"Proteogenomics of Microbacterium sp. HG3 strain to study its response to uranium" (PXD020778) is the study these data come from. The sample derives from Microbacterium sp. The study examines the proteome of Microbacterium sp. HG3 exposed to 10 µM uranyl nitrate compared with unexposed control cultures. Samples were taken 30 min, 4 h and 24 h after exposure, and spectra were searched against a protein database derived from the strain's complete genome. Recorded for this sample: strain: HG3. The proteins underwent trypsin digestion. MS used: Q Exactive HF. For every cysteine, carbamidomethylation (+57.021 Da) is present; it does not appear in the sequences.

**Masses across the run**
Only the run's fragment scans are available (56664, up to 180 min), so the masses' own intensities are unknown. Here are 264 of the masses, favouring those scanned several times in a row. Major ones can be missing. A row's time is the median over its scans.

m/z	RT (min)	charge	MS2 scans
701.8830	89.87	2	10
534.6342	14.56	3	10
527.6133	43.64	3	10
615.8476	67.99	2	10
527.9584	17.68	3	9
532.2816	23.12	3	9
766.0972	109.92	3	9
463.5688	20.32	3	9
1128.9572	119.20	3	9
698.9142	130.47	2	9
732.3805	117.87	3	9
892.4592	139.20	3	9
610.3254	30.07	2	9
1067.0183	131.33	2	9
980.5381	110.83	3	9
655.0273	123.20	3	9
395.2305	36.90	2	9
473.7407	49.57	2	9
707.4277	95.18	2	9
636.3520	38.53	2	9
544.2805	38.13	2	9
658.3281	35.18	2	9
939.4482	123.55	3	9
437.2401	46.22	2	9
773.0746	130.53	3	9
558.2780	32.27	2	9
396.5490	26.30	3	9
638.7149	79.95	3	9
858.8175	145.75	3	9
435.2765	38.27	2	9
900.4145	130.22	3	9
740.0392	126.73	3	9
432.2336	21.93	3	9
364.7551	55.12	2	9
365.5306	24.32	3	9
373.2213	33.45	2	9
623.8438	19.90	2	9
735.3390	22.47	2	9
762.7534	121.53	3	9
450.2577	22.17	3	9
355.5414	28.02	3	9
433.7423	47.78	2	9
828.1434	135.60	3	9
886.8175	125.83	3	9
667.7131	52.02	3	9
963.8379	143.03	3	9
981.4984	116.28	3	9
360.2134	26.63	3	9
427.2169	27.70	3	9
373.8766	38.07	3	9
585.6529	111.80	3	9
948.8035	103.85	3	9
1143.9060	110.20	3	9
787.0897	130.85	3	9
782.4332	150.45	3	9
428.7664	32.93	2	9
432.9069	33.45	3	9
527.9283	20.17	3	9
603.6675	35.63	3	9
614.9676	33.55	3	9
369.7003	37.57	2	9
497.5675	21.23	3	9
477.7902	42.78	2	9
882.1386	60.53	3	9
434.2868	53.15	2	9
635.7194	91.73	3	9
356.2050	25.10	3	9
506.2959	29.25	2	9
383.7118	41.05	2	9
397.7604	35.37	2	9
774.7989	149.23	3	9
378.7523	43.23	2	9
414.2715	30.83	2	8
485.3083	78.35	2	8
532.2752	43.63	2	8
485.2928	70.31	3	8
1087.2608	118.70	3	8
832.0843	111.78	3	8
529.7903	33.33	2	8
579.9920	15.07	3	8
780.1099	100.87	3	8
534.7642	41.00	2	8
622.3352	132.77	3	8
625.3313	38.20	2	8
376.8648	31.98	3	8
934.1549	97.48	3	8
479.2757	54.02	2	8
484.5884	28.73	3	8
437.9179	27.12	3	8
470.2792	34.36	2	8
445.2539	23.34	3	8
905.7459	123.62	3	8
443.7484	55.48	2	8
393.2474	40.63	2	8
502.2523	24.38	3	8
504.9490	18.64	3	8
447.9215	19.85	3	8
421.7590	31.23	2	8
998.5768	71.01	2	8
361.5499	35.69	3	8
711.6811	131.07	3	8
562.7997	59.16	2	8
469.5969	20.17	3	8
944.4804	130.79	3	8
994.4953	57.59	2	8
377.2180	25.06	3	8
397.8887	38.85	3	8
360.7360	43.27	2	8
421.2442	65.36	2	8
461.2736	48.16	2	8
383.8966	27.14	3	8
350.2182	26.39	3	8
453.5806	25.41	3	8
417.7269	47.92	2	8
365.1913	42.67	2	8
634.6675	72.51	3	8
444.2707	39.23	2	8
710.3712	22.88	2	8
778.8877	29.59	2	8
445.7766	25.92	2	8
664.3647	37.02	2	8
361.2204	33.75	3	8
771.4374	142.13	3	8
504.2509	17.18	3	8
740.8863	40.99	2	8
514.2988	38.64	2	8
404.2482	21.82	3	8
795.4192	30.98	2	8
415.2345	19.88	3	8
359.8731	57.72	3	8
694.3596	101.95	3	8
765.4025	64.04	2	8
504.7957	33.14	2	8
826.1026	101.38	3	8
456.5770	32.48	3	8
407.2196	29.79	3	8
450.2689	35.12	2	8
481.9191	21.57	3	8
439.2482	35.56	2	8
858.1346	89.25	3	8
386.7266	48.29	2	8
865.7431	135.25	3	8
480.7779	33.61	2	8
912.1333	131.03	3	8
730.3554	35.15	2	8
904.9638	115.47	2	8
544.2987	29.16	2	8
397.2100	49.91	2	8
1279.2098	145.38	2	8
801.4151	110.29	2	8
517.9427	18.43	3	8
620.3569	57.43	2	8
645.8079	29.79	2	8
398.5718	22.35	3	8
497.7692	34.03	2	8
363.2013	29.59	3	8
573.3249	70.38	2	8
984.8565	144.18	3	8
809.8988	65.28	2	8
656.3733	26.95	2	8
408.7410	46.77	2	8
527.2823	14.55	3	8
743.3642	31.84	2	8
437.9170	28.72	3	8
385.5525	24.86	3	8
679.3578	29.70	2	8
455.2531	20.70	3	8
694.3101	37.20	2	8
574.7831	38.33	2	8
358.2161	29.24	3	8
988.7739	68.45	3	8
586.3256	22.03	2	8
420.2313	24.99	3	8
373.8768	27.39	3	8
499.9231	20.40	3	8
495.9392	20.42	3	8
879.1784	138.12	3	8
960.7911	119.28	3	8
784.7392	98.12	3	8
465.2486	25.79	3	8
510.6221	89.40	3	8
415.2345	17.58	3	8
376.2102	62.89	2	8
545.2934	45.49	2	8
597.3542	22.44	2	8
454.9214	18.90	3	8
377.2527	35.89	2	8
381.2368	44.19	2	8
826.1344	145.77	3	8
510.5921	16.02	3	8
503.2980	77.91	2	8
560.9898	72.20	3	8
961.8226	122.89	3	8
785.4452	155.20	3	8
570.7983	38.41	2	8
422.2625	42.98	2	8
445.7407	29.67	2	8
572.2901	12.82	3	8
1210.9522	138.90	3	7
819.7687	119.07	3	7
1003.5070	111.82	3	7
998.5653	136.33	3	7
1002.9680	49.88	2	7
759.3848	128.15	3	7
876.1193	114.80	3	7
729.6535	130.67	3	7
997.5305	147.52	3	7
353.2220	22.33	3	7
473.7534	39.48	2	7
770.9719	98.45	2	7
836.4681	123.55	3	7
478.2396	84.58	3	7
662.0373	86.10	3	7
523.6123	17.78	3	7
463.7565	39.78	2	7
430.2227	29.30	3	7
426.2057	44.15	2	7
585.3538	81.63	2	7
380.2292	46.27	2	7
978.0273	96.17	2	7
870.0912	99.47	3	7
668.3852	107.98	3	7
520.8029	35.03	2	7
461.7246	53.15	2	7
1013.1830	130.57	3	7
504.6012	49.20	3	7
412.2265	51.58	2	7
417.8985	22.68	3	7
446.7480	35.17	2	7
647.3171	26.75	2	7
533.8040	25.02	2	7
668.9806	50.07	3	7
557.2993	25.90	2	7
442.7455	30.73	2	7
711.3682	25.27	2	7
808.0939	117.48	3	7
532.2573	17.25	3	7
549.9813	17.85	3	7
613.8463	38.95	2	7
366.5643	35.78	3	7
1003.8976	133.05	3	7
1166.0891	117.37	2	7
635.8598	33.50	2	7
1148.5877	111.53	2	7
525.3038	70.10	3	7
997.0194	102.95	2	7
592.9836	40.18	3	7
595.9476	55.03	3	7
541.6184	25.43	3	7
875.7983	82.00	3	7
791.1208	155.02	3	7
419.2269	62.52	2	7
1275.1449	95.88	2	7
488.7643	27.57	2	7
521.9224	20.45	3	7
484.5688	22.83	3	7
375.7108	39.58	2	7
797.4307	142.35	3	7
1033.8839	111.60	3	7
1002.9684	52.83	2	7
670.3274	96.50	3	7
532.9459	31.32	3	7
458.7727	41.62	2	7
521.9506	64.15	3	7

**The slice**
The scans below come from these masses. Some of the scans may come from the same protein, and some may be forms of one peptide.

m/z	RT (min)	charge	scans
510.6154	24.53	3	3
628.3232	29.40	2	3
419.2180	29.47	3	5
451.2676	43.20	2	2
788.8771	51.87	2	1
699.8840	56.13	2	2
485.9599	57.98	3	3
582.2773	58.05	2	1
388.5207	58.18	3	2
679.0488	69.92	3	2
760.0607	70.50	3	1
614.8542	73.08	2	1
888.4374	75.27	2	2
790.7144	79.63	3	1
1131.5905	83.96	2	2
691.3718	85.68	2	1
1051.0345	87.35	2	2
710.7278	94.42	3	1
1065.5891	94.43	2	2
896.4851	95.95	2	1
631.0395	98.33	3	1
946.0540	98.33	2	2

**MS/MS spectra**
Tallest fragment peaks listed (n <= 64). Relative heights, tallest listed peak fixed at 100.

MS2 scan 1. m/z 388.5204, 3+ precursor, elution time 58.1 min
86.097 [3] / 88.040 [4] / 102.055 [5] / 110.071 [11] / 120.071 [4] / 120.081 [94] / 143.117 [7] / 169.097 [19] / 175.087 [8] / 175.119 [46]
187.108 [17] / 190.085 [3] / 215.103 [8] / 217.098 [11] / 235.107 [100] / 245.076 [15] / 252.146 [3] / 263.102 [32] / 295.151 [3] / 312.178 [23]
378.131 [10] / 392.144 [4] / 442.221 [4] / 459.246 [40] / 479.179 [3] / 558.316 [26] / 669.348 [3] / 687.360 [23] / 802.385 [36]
ID: VDFDEVFHR
Estimated confidence: high, 99%
Protein: histidine kinase (F6W70_06040, A0AAD3X433, Microbacterium maritypicum)
Annotation:
88.040,immonium D
102.055,immonium E
110.071,immonium H
120.081,immonium F
175.119,y1
187.108,a2
215.103,b2
235.107,internal DF-CO
245.076,internal DE
263.102,internal DF
295.151,y2-NH3
312.178,y2
378.131,internal DFD
392.144,internal FDE
442.221,y3-NH3
459.246,y3
558.316,y4
669.348,y5-H2O
687.360,y5
802.385,y6

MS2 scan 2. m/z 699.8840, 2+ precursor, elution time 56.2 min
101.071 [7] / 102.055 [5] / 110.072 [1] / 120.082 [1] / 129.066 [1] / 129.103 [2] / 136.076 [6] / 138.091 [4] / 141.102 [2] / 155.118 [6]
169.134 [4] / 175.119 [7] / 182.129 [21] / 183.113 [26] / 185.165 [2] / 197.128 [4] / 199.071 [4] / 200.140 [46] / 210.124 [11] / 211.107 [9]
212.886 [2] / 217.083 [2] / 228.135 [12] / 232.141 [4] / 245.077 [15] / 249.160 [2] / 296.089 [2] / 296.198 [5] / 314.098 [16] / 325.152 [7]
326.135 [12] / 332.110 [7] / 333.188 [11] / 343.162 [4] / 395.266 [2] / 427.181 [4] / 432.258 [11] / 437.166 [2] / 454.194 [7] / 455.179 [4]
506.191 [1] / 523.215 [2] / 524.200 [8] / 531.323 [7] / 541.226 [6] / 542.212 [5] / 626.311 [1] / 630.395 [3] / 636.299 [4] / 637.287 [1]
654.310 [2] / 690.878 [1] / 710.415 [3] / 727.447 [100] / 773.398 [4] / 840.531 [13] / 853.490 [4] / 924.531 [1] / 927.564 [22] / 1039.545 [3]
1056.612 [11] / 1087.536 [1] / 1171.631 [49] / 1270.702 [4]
ID: QVDESLPVVVTGR
Estimated confidence: high, 99%
Protein: histidine kinase (F6W70_06040, A0AAD3X433, Microbacterium maritypicum)
Annotation:
101.071,a1
102.055,immonium E
169.134,internal PV-CO
175.119,y1
197.128,internal PV
199.071,internal ES-H2O
200.140,a2
210.124,b2-H2O
211.107,b2-NH3
217.083,internal ES
228.135,b2
232.141,y2
245.077,internal DE
296.198,internal PVV
314.098,internal DES-H2O
325.152,b3-H2O
326.135,b3-NH3
332.110,internal DES
333.188,y3
343.162,b3
395.266,internal PVVV
432.258,y4
454.194,b4-H2O
455.179,b4-NH3
531.323,y5
541.226,b5-H2O
542.212,b5-NH3
630.395,y6
654.310,b6-H2O
690.878,p-H2O 2+
710.415,y7-NH3
727.447,y7
840.531,y8
927.564,y9
1056.612,y10
1171.631,y11
1270.702,y12

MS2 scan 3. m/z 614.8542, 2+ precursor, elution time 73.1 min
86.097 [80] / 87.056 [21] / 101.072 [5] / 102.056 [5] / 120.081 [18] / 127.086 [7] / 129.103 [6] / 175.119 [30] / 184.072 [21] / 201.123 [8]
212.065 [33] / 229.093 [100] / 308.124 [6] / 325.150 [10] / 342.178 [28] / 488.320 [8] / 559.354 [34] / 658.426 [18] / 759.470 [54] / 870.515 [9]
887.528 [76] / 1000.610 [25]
ID: NNLQTVASLLR
Estimated confidence: high, 99%
Protein: histidine kinase (F6W70_06040, A0AAD3X433, Microbacterium maritypicum)
Annotation:
86.097,immonium L/I
87.056,a1
101.072,immonium Q
175.119,y1
201.123,internal TV
212.065,b2-NH3
229.093,b2
325.150,b3-NH3
342.178,b3
488.320,y4
559.354,y5
658.426,y6
759.470,y7
887.528,y8
1000.610,y9

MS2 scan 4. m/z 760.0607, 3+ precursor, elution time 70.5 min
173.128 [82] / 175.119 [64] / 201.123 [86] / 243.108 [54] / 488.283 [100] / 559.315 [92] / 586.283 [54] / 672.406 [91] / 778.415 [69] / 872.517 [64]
ID: VTAGTSSPLTDGATM(+15.99)SLLAGGGAVK
Estimated confidence: low, 60%
Protein: Thiolase family protein (NMQ05_08500, A0ACD4BAB6, Microbacterium maritypicum), if the peptide is right
Annotation:
173.128,a2
201.123,b2
243.108,internal AGGG
488.283,y6
559.315,y7
586.283,b7-H2O
672.406,y8
872.517,y10

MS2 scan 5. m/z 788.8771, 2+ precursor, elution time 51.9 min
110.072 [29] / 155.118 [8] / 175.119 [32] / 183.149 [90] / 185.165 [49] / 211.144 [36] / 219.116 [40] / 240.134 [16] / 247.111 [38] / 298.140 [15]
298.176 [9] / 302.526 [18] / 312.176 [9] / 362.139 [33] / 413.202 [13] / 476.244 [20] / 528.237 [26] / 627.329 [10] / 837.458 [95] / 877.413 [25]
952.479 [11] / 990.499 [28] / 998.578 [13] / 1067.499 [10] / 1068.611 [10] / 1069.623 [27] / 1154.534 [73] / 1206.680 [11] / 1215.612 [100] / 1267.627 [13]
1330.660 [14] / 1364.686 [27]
ID: M(+15.99)VDPGALNMGVTAER
Estimated confidence: fairly high, 90%
Protein: Thiolase family protein (NMQ05_08500, A0ACD4BAB6, Microbacterium maritypicum)
Annotation:
175.119,y1
219.116,a2
247.111,b2
298.140,b3-CH4SO
362.139,b3
476.244,y4
877.413,y8
990.499,y9
1215.612,y12
1330.660,y13
Likely interfering peptide: VIPLSDDPIESVHR (2+, m/z 788.92): y2 312.176, y7 837.458, y8 952.479, y11 1267.627, y12 1364.686

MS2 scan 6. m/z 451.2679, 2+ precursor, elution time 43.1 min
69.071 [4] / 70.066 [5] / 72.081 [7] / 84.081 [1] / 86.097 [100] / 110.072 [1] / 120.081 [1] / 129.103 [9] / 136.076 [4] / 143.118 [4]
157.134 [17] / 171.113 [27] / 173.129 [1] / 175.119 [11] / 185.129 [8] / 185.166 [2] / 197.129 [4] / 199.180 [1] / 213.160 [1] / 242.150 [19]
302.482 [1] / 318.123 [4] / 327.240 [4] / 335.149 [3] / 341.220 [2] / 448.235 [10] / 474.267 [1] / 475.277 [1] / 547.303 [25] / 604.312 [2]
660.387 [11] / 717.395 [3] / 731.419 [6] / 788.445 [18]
ID: IGAIVLCR
Estimated confidence: high, 99%
Protein: histidine kinase (F6W70_06040, A0AAD3X433, Microbacterium maritypicum)
Annotation:
72.081,immonium V
86.097,immonium L/I
143.118,a2
157.134,internal AI-CO
171.113,b2
175.119,y1
185.129,internal AI
185.166,internal IV-CO
213.160,internal IV
242.150,b3
318.123,y2-NH3
335.149,y2
341.220,internal GAIV
448.235,y3
547.303,y4
660.387,y5
731.419,y6
788.445,y7

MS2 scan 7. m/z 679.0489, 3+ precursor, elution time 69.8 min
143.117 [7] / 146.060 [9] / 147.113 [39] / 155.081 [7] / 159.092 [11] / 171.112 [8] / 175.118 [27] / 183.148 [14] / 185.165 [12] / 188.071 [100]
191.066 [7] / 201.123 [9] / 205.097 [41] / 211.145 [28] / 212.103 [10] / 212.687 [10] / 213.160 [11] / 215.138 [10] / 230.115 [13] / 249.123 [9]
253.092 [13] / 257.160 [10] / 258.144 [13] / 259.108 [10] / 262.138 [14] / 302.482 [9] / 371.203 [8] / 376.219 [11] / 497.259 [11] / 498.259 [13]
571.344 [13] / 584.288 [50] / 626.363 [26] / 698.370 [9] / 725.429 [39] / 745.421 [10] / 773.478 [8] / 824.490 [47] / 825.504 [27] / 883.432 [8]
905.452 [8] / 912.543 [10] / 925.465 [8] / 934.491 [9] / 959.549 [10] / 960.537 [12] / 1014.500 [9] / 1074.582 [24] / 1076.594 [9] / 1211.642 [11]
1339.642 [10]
ID: RVDAIAVVHDTLAQGLTQK
Estimated confidence: high, 99%
Protein: histidine kinase (F6W70_06040, A0AAD3X433, Microbacterium maritypicum)
Annotation:
147.113,y1
257.160,y2-H2O
258.144,y2-NH3
371.203,b3
376.219,y3
626.363,b6
725.429,b7
745.421,y7
824.490,b8
959.549,y9
1074.582,y10
1076.594,b10
1211.642,y11

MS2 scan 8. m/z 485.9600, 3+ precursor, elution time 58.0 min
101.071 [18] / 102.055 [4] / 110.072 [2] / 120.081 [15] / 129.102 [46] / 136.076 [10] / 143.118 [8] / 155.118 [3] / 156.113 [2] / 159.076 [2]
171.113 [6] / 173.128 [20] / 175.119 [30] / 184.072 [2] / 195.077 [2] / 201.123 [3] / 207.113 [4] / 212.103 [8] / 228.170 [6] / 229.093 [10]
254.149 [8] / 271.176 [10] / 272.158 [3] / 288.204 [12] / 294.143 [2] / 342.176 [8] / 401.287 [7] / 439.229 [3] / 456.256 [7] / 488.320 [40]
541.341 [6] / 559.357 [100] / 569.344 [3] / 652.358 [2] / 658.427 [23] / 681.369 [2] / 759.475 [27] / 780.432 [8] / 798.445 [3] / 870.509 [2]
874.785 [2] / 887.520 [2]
Relative to scan 3, this peptide measures about 227.16 Da heavier. Shared peaks include scan 3's y1, y4, y5, y6, y7 and y8. Shifted by that mass: that scan's b2 to 456.256 (b4 here), b3 to 569.344 (b5 here).
ID: VKNNLQTVASLLR
Estimated confidence: high, 98%
Protein: histidine kinase (F6W70_06040, A0AAD3X433, Microbacterium maritypicum)
Annotation:
101.071,immonium Q
143.118,internal VA-CO
159.076,internal AS
171.113,internal VA
173.128,internal TV-CO
175.119,y1
201.123,internal TV
228.170,b2
229.093,internal NN
254.149,internal TVA-H2O
271.176,y2-NH3
272.158,internal TVA
288.204,y2
342.176,internal NNL
401.287,y3
439.229,b4-NH3
456.256,b4
488.320,y4
541.341,y5-H2O
559.357,y5
569.344,b5
658.427,y6
759.475,y7
780.432,b7-H2O
798.445,b7
870.509,y8-NH3
887.520,y8

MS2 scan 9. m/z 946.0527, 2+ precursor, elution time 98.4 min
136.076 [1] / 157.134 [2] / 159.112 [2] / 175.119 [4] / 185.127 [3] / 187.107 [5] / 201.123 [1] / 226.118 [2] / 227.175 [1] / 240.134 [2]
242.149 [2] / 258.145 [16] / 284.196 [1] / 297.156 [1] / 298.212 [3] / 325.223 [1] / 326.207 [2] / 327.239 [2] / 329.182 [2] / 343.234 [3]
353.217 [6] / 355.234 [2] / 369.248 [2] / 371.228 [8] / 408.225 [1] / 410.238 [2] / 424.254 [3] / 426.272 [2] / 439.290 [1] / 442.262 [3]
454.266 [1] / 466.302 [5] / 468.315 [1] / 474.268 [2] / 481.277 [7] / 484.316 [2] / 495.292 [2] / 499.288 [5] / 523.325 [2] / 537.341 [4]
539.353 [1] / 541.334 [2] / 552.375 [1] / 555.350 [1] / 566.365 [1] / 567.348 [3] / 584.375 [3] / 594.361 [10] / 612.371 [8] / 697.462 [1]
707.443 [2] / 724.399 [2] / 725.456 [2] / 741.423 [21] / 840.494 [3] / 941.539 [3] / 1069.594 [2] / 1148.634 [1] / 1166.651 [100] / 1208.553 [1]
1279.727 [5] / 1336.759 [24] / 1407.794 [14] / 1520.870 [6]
ID: SVAILAGLPQTVPGLAVER
Estimated confidence: high, 99%
Protein: Thiolase family protein (NMQ05_08500, A0ACD4BAB6, Microbacterium maritypicum)
Annotation:
157.134,internal AI-CO
159.112,a2
175.119,y1
185.127,internal AI
187.107,b2
201.123,internal TV
226.118,internal PQ
227.175,internal IL
240.134,b3-H2O
242.149,internal LAG
258.145,b3
284.196,internal VAI
298.212,internal AIL
329.182,internal QTV
343.234,a4
353.217,b4-H2O
355.234,internal ILAG
369.248,internal AILA
371.228,b4
466.302,b5-H2O
474.268,y4
484.316,b5
537.341,b6-H2O
555.350,b6
584.375,a7
594.361,b7-H2O
612.371,b7
697.462,a8
707.443,b8-H2O
724.399,y7-NH3
725.456,b8
741.423,y7
840.494,y8
941.539,y9
1069.594,y10
1148.634,y11-H2O
1166.651,y11
1279.727,y12
1336.759,y13
1407.794,y14
1520.870,y15

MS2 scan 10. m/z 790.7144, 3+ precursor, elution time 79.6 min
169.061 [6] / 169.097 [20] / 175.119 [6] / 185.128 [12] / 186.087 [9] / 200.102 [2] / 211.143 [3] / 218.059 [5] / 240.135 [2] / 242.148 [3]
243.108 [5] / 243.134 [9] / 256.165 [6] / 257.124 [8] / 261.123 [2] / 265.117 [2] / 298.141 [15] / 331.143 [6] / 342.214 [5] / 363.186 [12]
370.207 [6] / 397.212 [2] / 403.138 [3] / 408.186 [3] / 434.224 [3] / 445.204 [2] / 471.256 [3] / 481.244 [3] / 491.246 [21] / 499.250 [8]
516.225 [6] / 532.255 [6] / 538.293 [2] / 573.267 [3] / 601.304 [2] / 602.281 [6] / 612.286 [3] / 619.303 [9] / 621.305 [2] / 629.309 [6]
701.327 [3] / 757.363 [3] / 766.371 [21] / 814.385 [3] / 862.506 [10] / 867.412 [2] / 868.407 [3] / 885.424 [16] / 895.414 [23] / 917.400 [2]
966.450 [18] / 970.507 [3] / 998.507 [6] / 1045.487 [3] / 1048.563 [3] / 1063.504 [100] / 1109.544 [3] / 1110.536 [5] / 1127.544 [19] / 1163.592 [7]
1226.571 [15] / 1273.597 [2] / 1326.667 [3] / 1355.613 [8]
ID: not identified

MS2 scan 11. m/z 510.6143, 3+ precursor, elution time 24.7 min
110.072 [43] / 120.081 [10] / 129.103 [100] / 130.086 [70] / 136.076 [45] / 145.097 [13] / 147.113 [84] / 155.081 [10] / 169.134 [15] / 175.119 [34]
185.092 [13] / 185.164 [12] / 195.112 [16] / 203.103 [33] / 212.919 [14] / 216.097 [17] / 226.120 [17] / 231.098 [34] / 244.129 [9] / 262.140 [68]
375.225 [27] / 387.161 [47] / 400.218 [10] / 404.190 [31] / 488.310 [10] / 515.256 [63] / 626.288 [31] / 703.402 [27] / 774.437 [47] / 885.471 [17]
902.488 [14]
ID: RDDKIQASQLLDK
Estimated confidence: high, 99%
Annotation:
129.103,y1-H2O
130.086,y1-NH3
147.113,y1
216.097,internal SQ
244.129,y2-H2O
262.140,y2
375.225,y3
387.161,b3
400.218,internal IQAS
488.310,y4
515.256,b4
703.402,y6
774.437,y7
885.471,y8-NH3
902.488,y8

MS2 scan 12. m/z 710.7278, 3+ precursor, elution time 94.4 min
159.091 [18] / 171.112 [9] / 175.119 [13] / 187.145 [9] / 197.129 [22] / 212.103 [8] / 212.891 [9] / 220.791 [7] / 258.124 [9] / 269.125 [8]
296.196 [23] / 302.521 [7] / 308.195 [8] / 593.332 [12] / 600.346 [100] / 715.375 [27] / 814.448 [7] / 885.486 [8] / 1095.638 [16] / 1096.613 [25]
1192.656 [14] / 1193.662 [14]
ID: LTVAWVGPNPPLAVDPTGAVR
Estimated confidence: fairly high, 90%
Annotation:
159.091,immonium W
171.112,internal VA
175.119,y1
187.145,a2
197.129,b2-H2O
212.103,internal PN
258.124,internal AW
269.125,internal GPN
296.196,b3-H2O
308.195,internal PPL
593.332,internal PPLAVD
600.346,y6
715.375,y7
814.448,y8
885.486,y9
1192.656,y12
1193.662,y12 M+1

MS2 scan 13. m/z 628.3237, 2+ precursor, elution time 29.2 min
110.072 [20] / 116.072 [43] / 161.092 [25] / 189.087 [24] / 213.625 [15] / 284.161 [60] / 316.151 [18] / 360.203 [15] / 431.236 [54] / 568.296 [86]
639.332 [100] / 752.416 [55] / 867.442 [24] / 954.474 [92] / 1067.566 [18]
ID: STLSDLAHAQGR
Estimated confidence: high, 99%
Protein: histidine kinase (F6W70_06040, A0AAD3X433, Microbacterium maritypicum)
Annotation:
110.072,immonium H
161.092,a2
189.087,b2
284.161,b3-H2O
316.151,internal LSD
360.203,y3
431.236,y4
568.296,y5
639.332,y6
752.416,y7
867.442,y8
954.474,y9
1067.566,y10

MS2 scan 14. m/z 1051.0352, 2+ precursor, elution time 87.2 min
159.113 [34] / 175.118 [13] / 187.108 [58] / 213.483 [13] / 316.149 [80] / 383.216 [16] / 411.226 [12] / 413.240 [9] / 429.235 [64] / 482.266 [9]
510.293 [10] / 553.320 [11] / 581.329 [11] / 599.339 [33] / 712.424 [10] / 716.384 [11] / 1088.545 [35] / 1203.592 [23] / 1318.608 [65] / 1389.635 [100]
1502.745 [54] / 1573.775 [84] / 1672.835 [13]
ID: SVELVALADDTAAEYGIAHR
Estimated confidence: high, 99%
Annotation:
159.113,a2
175.118,y1
187.108,b2
316.149,b3
383.216,y3
411.226,b4-H2O
413.240,internal ELVA
429.235,b4
510.293,b5-H2O
553.320,y5
581.329,b6-H2O
599.339,b6
712.424,b7
716.384,y6
1088.545,y10
1203.592,y11
1318.608,y12
1389.635,y13
1502.745,y14
1573.775,y15
1672.835,y16

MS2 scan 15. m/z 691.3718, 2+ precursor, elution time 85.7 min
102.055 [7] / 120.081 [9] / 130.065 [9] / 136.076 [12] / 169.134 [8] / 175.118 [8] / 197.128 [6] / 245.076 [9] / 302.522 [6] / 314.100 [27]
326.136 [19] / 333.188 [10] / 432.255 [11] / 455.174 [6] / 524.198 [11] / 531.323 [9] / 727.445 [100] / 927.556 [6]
Compared with scan 2, the neutral mass is about 17.02 Da lighter. Recurring here: that scan's y1, y3, y4, y5, y7 and y9. Shifted by that mass: scan 2's b3 to 326.136.
ID: (-17.03)-QVDESLPVVVTGR
Estimated confidence: high, 99%
Protein: histidine kinase (F6W70_06040, A0AAD3X433, Microbacterium maritypicum)
Annotation:
102.055,immonium E
169.134,internal PV-CO
175.118,y1
197.128,internal PV
245.076,internal DE
326.136,b3
333.188,y3
432.255,y4
455.174,b4
524.198,b5-H2O
531.323,y5
727.445,y7
927.556,y9

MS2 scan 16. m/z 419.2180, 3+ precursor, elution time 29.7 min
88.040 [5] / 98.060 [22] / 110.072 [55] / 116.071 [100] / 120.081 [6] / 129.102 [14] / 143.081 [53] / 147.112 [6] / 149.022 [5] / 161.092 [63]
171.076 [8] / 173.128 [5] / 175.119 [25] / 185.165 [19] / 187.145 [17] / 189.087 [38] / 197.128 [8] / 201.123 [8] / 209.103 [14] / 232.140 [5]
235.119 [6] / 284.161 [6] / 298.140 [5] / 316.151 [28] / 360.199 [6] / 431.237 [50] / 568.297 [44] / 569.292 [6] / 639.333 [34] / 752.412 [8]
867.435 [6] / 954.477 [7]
Same neutral mass as scan 13, in a different charge state and at about the same time. The peaks in common include that scan's b2, y3, y4, y5, y6, y7, y8 and y9.
ID: STLSDLAHAQGR
Estimated confidence: high, 99%
Protein: histidine kinase (F6W70_06040, A0AAD3X433, Microbacterium maritypicum)
Annotation:
88.040,immonium D
110.072,immonium H
161.092,a2
171.076,b2-H2O
173.128,internal LS-CO
175.119,y1
189.087,b2
201.123,internal LS
209.103,internal AH
232.140,y2
284.161,b3-H2O
298.140,internal LSD-H2O
316.151,internal LSD
360.199,y3
431.237,y4
568.297,y5
639.333,y6
752.412,y7
867.435,y8
954.477,y9

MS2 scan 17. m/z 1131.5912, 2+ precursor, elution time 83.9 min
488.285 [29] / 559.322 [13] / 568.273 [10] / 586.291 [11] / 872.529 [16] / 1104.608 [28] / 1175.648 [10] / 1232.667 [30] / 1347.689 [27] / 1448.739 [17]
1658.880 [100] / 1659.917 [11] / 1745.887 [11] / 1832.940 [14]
ID: VTAGTSSPLTDGATMSLLAGGGAVK
Estimated confidence: fairly high, 90%
Protein: Thiolase family protein (NMQ05_08500, A0ACD4BAB6, Microbacterium maritypicum)
Annotation:
488.285,y6
559.322,y7
586.291,b7-H2O
872.529,y10
1104.608,y12
1175.648,y13
1232.667,y14
1347.689,y15
1448.739,y16
1658.880,y18
1832.940,y20

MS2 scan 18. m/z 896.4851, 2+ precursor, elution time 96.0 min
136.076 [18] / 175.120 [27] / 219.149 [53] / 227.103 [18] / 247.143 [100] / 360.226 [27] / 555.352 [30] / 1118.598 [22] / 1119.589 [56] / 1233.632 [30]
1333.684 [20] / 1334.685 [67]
ID: FVIVTNGPIEEALAYR
Estimated confidence: fairly high, 90%
Annotation:
136.076,immonium Y
175.120,y1
219.149,a2
247.143,b2
360.226,b3
1118.598,y10
1333.684,y12

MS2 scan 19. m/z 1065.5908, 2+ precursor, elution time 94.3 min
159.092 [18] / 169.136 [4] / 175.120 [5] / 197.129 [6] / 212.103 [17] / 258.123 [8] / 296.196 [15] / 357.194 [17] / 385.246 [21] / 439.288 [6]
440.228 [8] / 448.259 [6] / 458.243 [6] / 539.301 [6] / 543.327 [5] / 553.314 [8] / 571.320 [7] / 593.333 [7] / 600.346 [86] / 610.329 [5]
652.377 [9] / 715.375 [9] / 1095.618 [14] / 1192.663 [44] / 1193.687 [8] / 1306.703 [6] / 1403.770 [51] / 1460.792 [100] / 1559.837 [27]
Same neutral mass as scan 12, at another charge and at about the same time. Shared peaks include that scan's y1, y6, y7 and y12.
ID: LTVAWVGPNPPLAVDPTGAVR
Estimated confidence: high, 99%
Annotation:
159.092,immonium W
175.120,y1
197.129,b2-H2O
212.103,internal PN
258.123,internal AW
296.196,b3-H2O
357.194,internal VAW
385.246,b4
440.228,internal WVGP
458.243,internal TVAW
539.301,y11-H2O 2+
543.327,a5
553.314,b5-H2O
571.320,b5
593.333,internal PPLAVD
600.346,y6
652.377,b6-H2O
715.375,y7
1095.618,y11
1192.663,y12
1306.703,y13
1403.770,y14
1460.792,y15
1559.837,y16

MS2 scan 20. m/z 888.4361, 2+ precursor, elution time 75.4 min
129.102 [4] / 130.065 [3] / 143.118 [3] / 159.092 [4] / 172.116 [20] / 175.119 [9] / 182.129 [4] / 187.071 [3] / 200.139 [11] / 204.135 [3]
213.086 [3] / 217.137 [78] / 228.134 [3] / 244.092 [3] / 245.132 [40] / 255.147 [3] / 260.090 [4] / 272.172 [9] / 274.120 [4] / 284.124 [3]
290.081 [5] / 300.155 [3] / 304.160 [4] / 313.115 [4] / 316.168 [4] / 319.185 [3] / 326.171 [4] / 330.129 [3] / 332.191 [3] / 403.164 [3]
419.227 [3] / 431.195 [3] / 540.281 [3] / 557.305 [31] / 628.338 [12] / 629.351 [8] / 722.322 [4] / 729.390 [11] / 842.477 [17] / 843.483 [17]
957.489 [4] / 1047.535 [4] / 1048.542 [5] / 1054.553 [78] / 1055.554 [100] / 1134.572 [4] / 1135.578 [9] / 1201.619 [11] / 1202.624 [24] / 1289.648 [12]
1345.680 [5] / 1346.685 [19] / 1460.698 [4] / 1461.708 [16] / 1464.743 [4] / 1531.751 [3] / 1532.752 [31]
ID: MIADGSFPDLTAPTSPR
Estimated confidence: high, 99%
Protein: histidine kinase (F6W70_06040, A0AAD3X433, Microbacterium maritypicum)
Annotation:
175.119,y1
187.071,internal AD
213.086,internal PD
217.137,a2
244.092,internal ADG
245.132,b2
255.147,y2-NH3
260.090,internal DGS
272.172,y2
300.155,internal IAD
316.168,b3
326.171,internal PDL
431.195,b4
540.281,y5-NH3
557.305,y5
628.338,y6
722.322,b7
729.390,y7
842.477,y8
843.483,y8 M+1
957.489,y9
1054.553,y10
1055.554,y10 M+1
1201.619,y11
1345.680,y13
1460.698,y14
1531.751,y15

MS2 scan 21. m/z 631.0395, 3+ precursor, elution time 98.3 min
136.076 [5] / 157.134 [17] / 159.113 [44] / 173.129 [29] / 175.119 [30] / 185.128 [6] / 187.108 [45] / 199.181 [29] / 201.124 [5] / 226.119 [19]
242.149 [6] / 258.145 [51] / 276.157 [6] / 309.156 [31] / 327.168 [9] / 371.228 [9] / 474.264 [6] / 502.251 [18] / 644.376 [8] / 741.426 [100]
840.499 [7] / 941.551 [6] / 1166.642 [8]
Same neutral mass as scan 9, at another charge and at about the same time. Recurring here: that scan's b3, b4, y1, y4, y7, y8, y9 and y11.
ID: SVAILAGLPQTVPGLAVER
Estimated confidence: high, 99%
Protein: Thiolase family protein (NMQ05_08500, A0ACD4BAB6, Microbacterium maritypicum)
Annotation:
157.134,internal AI-CO
159.113,a2
173.129,internal TV-CO
175.119,y1
185.128,internal AI
187.108,b2
201.124,internal TV
226.119,internal PQ
242.149,internal LAG
258.145,b3
309.156,internal PQT-H2O
327.168,internal PQT
371.228,b4
474.264,y4
644.376,y6
741.426,y7
840.499,y8
941.551,y9
1166.642,y11

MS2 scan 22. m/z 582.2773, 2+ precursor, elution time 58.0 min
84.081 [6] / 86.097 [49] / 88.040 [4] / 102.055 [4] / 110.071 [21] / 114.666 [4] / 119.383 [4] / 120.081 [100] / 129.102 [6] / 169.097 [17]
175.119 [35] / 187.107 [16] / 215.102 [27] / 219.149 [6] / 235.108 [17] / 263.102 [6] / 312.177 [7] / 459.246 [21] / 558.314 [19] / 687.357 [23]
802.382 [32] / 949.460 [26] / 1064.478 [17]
Same neutral mass as scan 1, in a different charge state and at about the same time. The peaks in common include that scan's b2, y1, y2, y3, y4, y5 and y6.
ID: VDFDEVFHR
Estimated confidence: high, 99%
Protein: histidine kinase (F6W70_06040, A0AAD3X433, Microbacterium maritypicum)
Annotation:
88.040,immonium D
102.055,immonium E
110.071,immonium H
120.081,immonium F
175.119,y1
187.107,a2
215.102,b2
235.108,internal DF-CO
263.102,internal DF
312.177,y2
459.246,y3
558.314,y4
687.357,y5
802.382,y6
949.460,y7
1064.478,y8

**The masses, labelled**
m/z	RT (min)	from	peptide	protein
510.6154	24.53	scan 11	RDDKIQASQLLDK	-
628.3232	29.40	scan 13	STLSDLAHAQGR	histidine kinase (A0AAD3X433)
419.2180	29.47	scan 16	STLSDLAHAQGR	histidine kinase (A0AAD3X433)
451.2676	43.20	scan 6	IGAIVLCR	histidine kinase (A0AAD3X433)
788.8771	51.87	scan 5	M(+15.99)VDPGALNMGVTAER	Thiolase family protein (A0ACD4BAB6)
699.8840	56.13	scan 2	QVDESLPVVVTGR	histidine kinase (A0AAD3X433)
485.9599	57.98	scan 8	VKNNLQTVASLLR	histidine kinase (A0AAD3X433)
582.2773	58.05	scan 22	VDFDEVFHR	histidine kinase (A0AAD3X433)
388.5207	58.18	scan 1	VDFDEVFHR	histidine kinase (A0AAD3X433)
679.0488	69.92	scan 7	RVDAIAVVHDTLAQGLTQK	histidine kinase (A0AAD3X433)
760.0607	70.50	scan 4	VTAGTSSPLTDGATM(+15.99)SLLAGGGAVK (uncertain)	Thiolase family protein (A0ACD4BAB6), if the peptide is right
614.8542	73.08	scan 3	NNLQTVASLLR	histidine kinase (A0AAD3X433)
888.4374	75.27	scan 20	MIADGSFPDLTAPTSPR	histidine kinase (A0AAD3X433)
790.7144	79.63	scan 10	unassigned	-
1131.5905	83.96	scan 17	VTAGTSSPLTDGATMSLLAGGGAVK	Thiolase family protein (A0ACD4BAB6)
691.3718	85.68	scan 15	(-17.03)-QVDESLPVVVTGR	histidine kinase (A0AAD3X433)
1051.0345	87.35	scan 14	SVELVALADDTAAEYGIAHR	-
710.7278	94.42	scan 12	LTVAWVGPNPPLAVDPTGAVR	-
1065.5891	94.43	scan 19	LTVAWVGPNPPLAVDPTGAVR	-
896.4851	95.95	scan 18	FVIVTNGPIEEALAYR	-
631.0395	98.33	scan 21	SVAILAGLPQTVPGLAVER	Thiolase family protein (A0ACD4BAB6)
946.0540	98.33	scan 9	SVAILAGLPQTVPGLAVER	Thiolase family protein (A0ACD4BAB6)

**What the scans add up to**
- Scans 1, 2, 3, 6, 7, 8, 13, 15, 16, 20 and 22: 8 peptides of histidine kinase (F6W70_06040, A0AAD3X433, Microbacterium maritypicum). These scans cover residues 2-13, 159-175, 232-244, 272-279, 305-317 and 338-365 of its 494 residues.
- Scans 5, 9, 17 and 21: 3 peptides of Thiolase family protein (NMQ05_08500, A0ACD4BAB6, Microbacterium maritypicum). These scans cover residues 75-93, 145-159 and 239-263 of its 401 residues. Scan 4 may belong here too.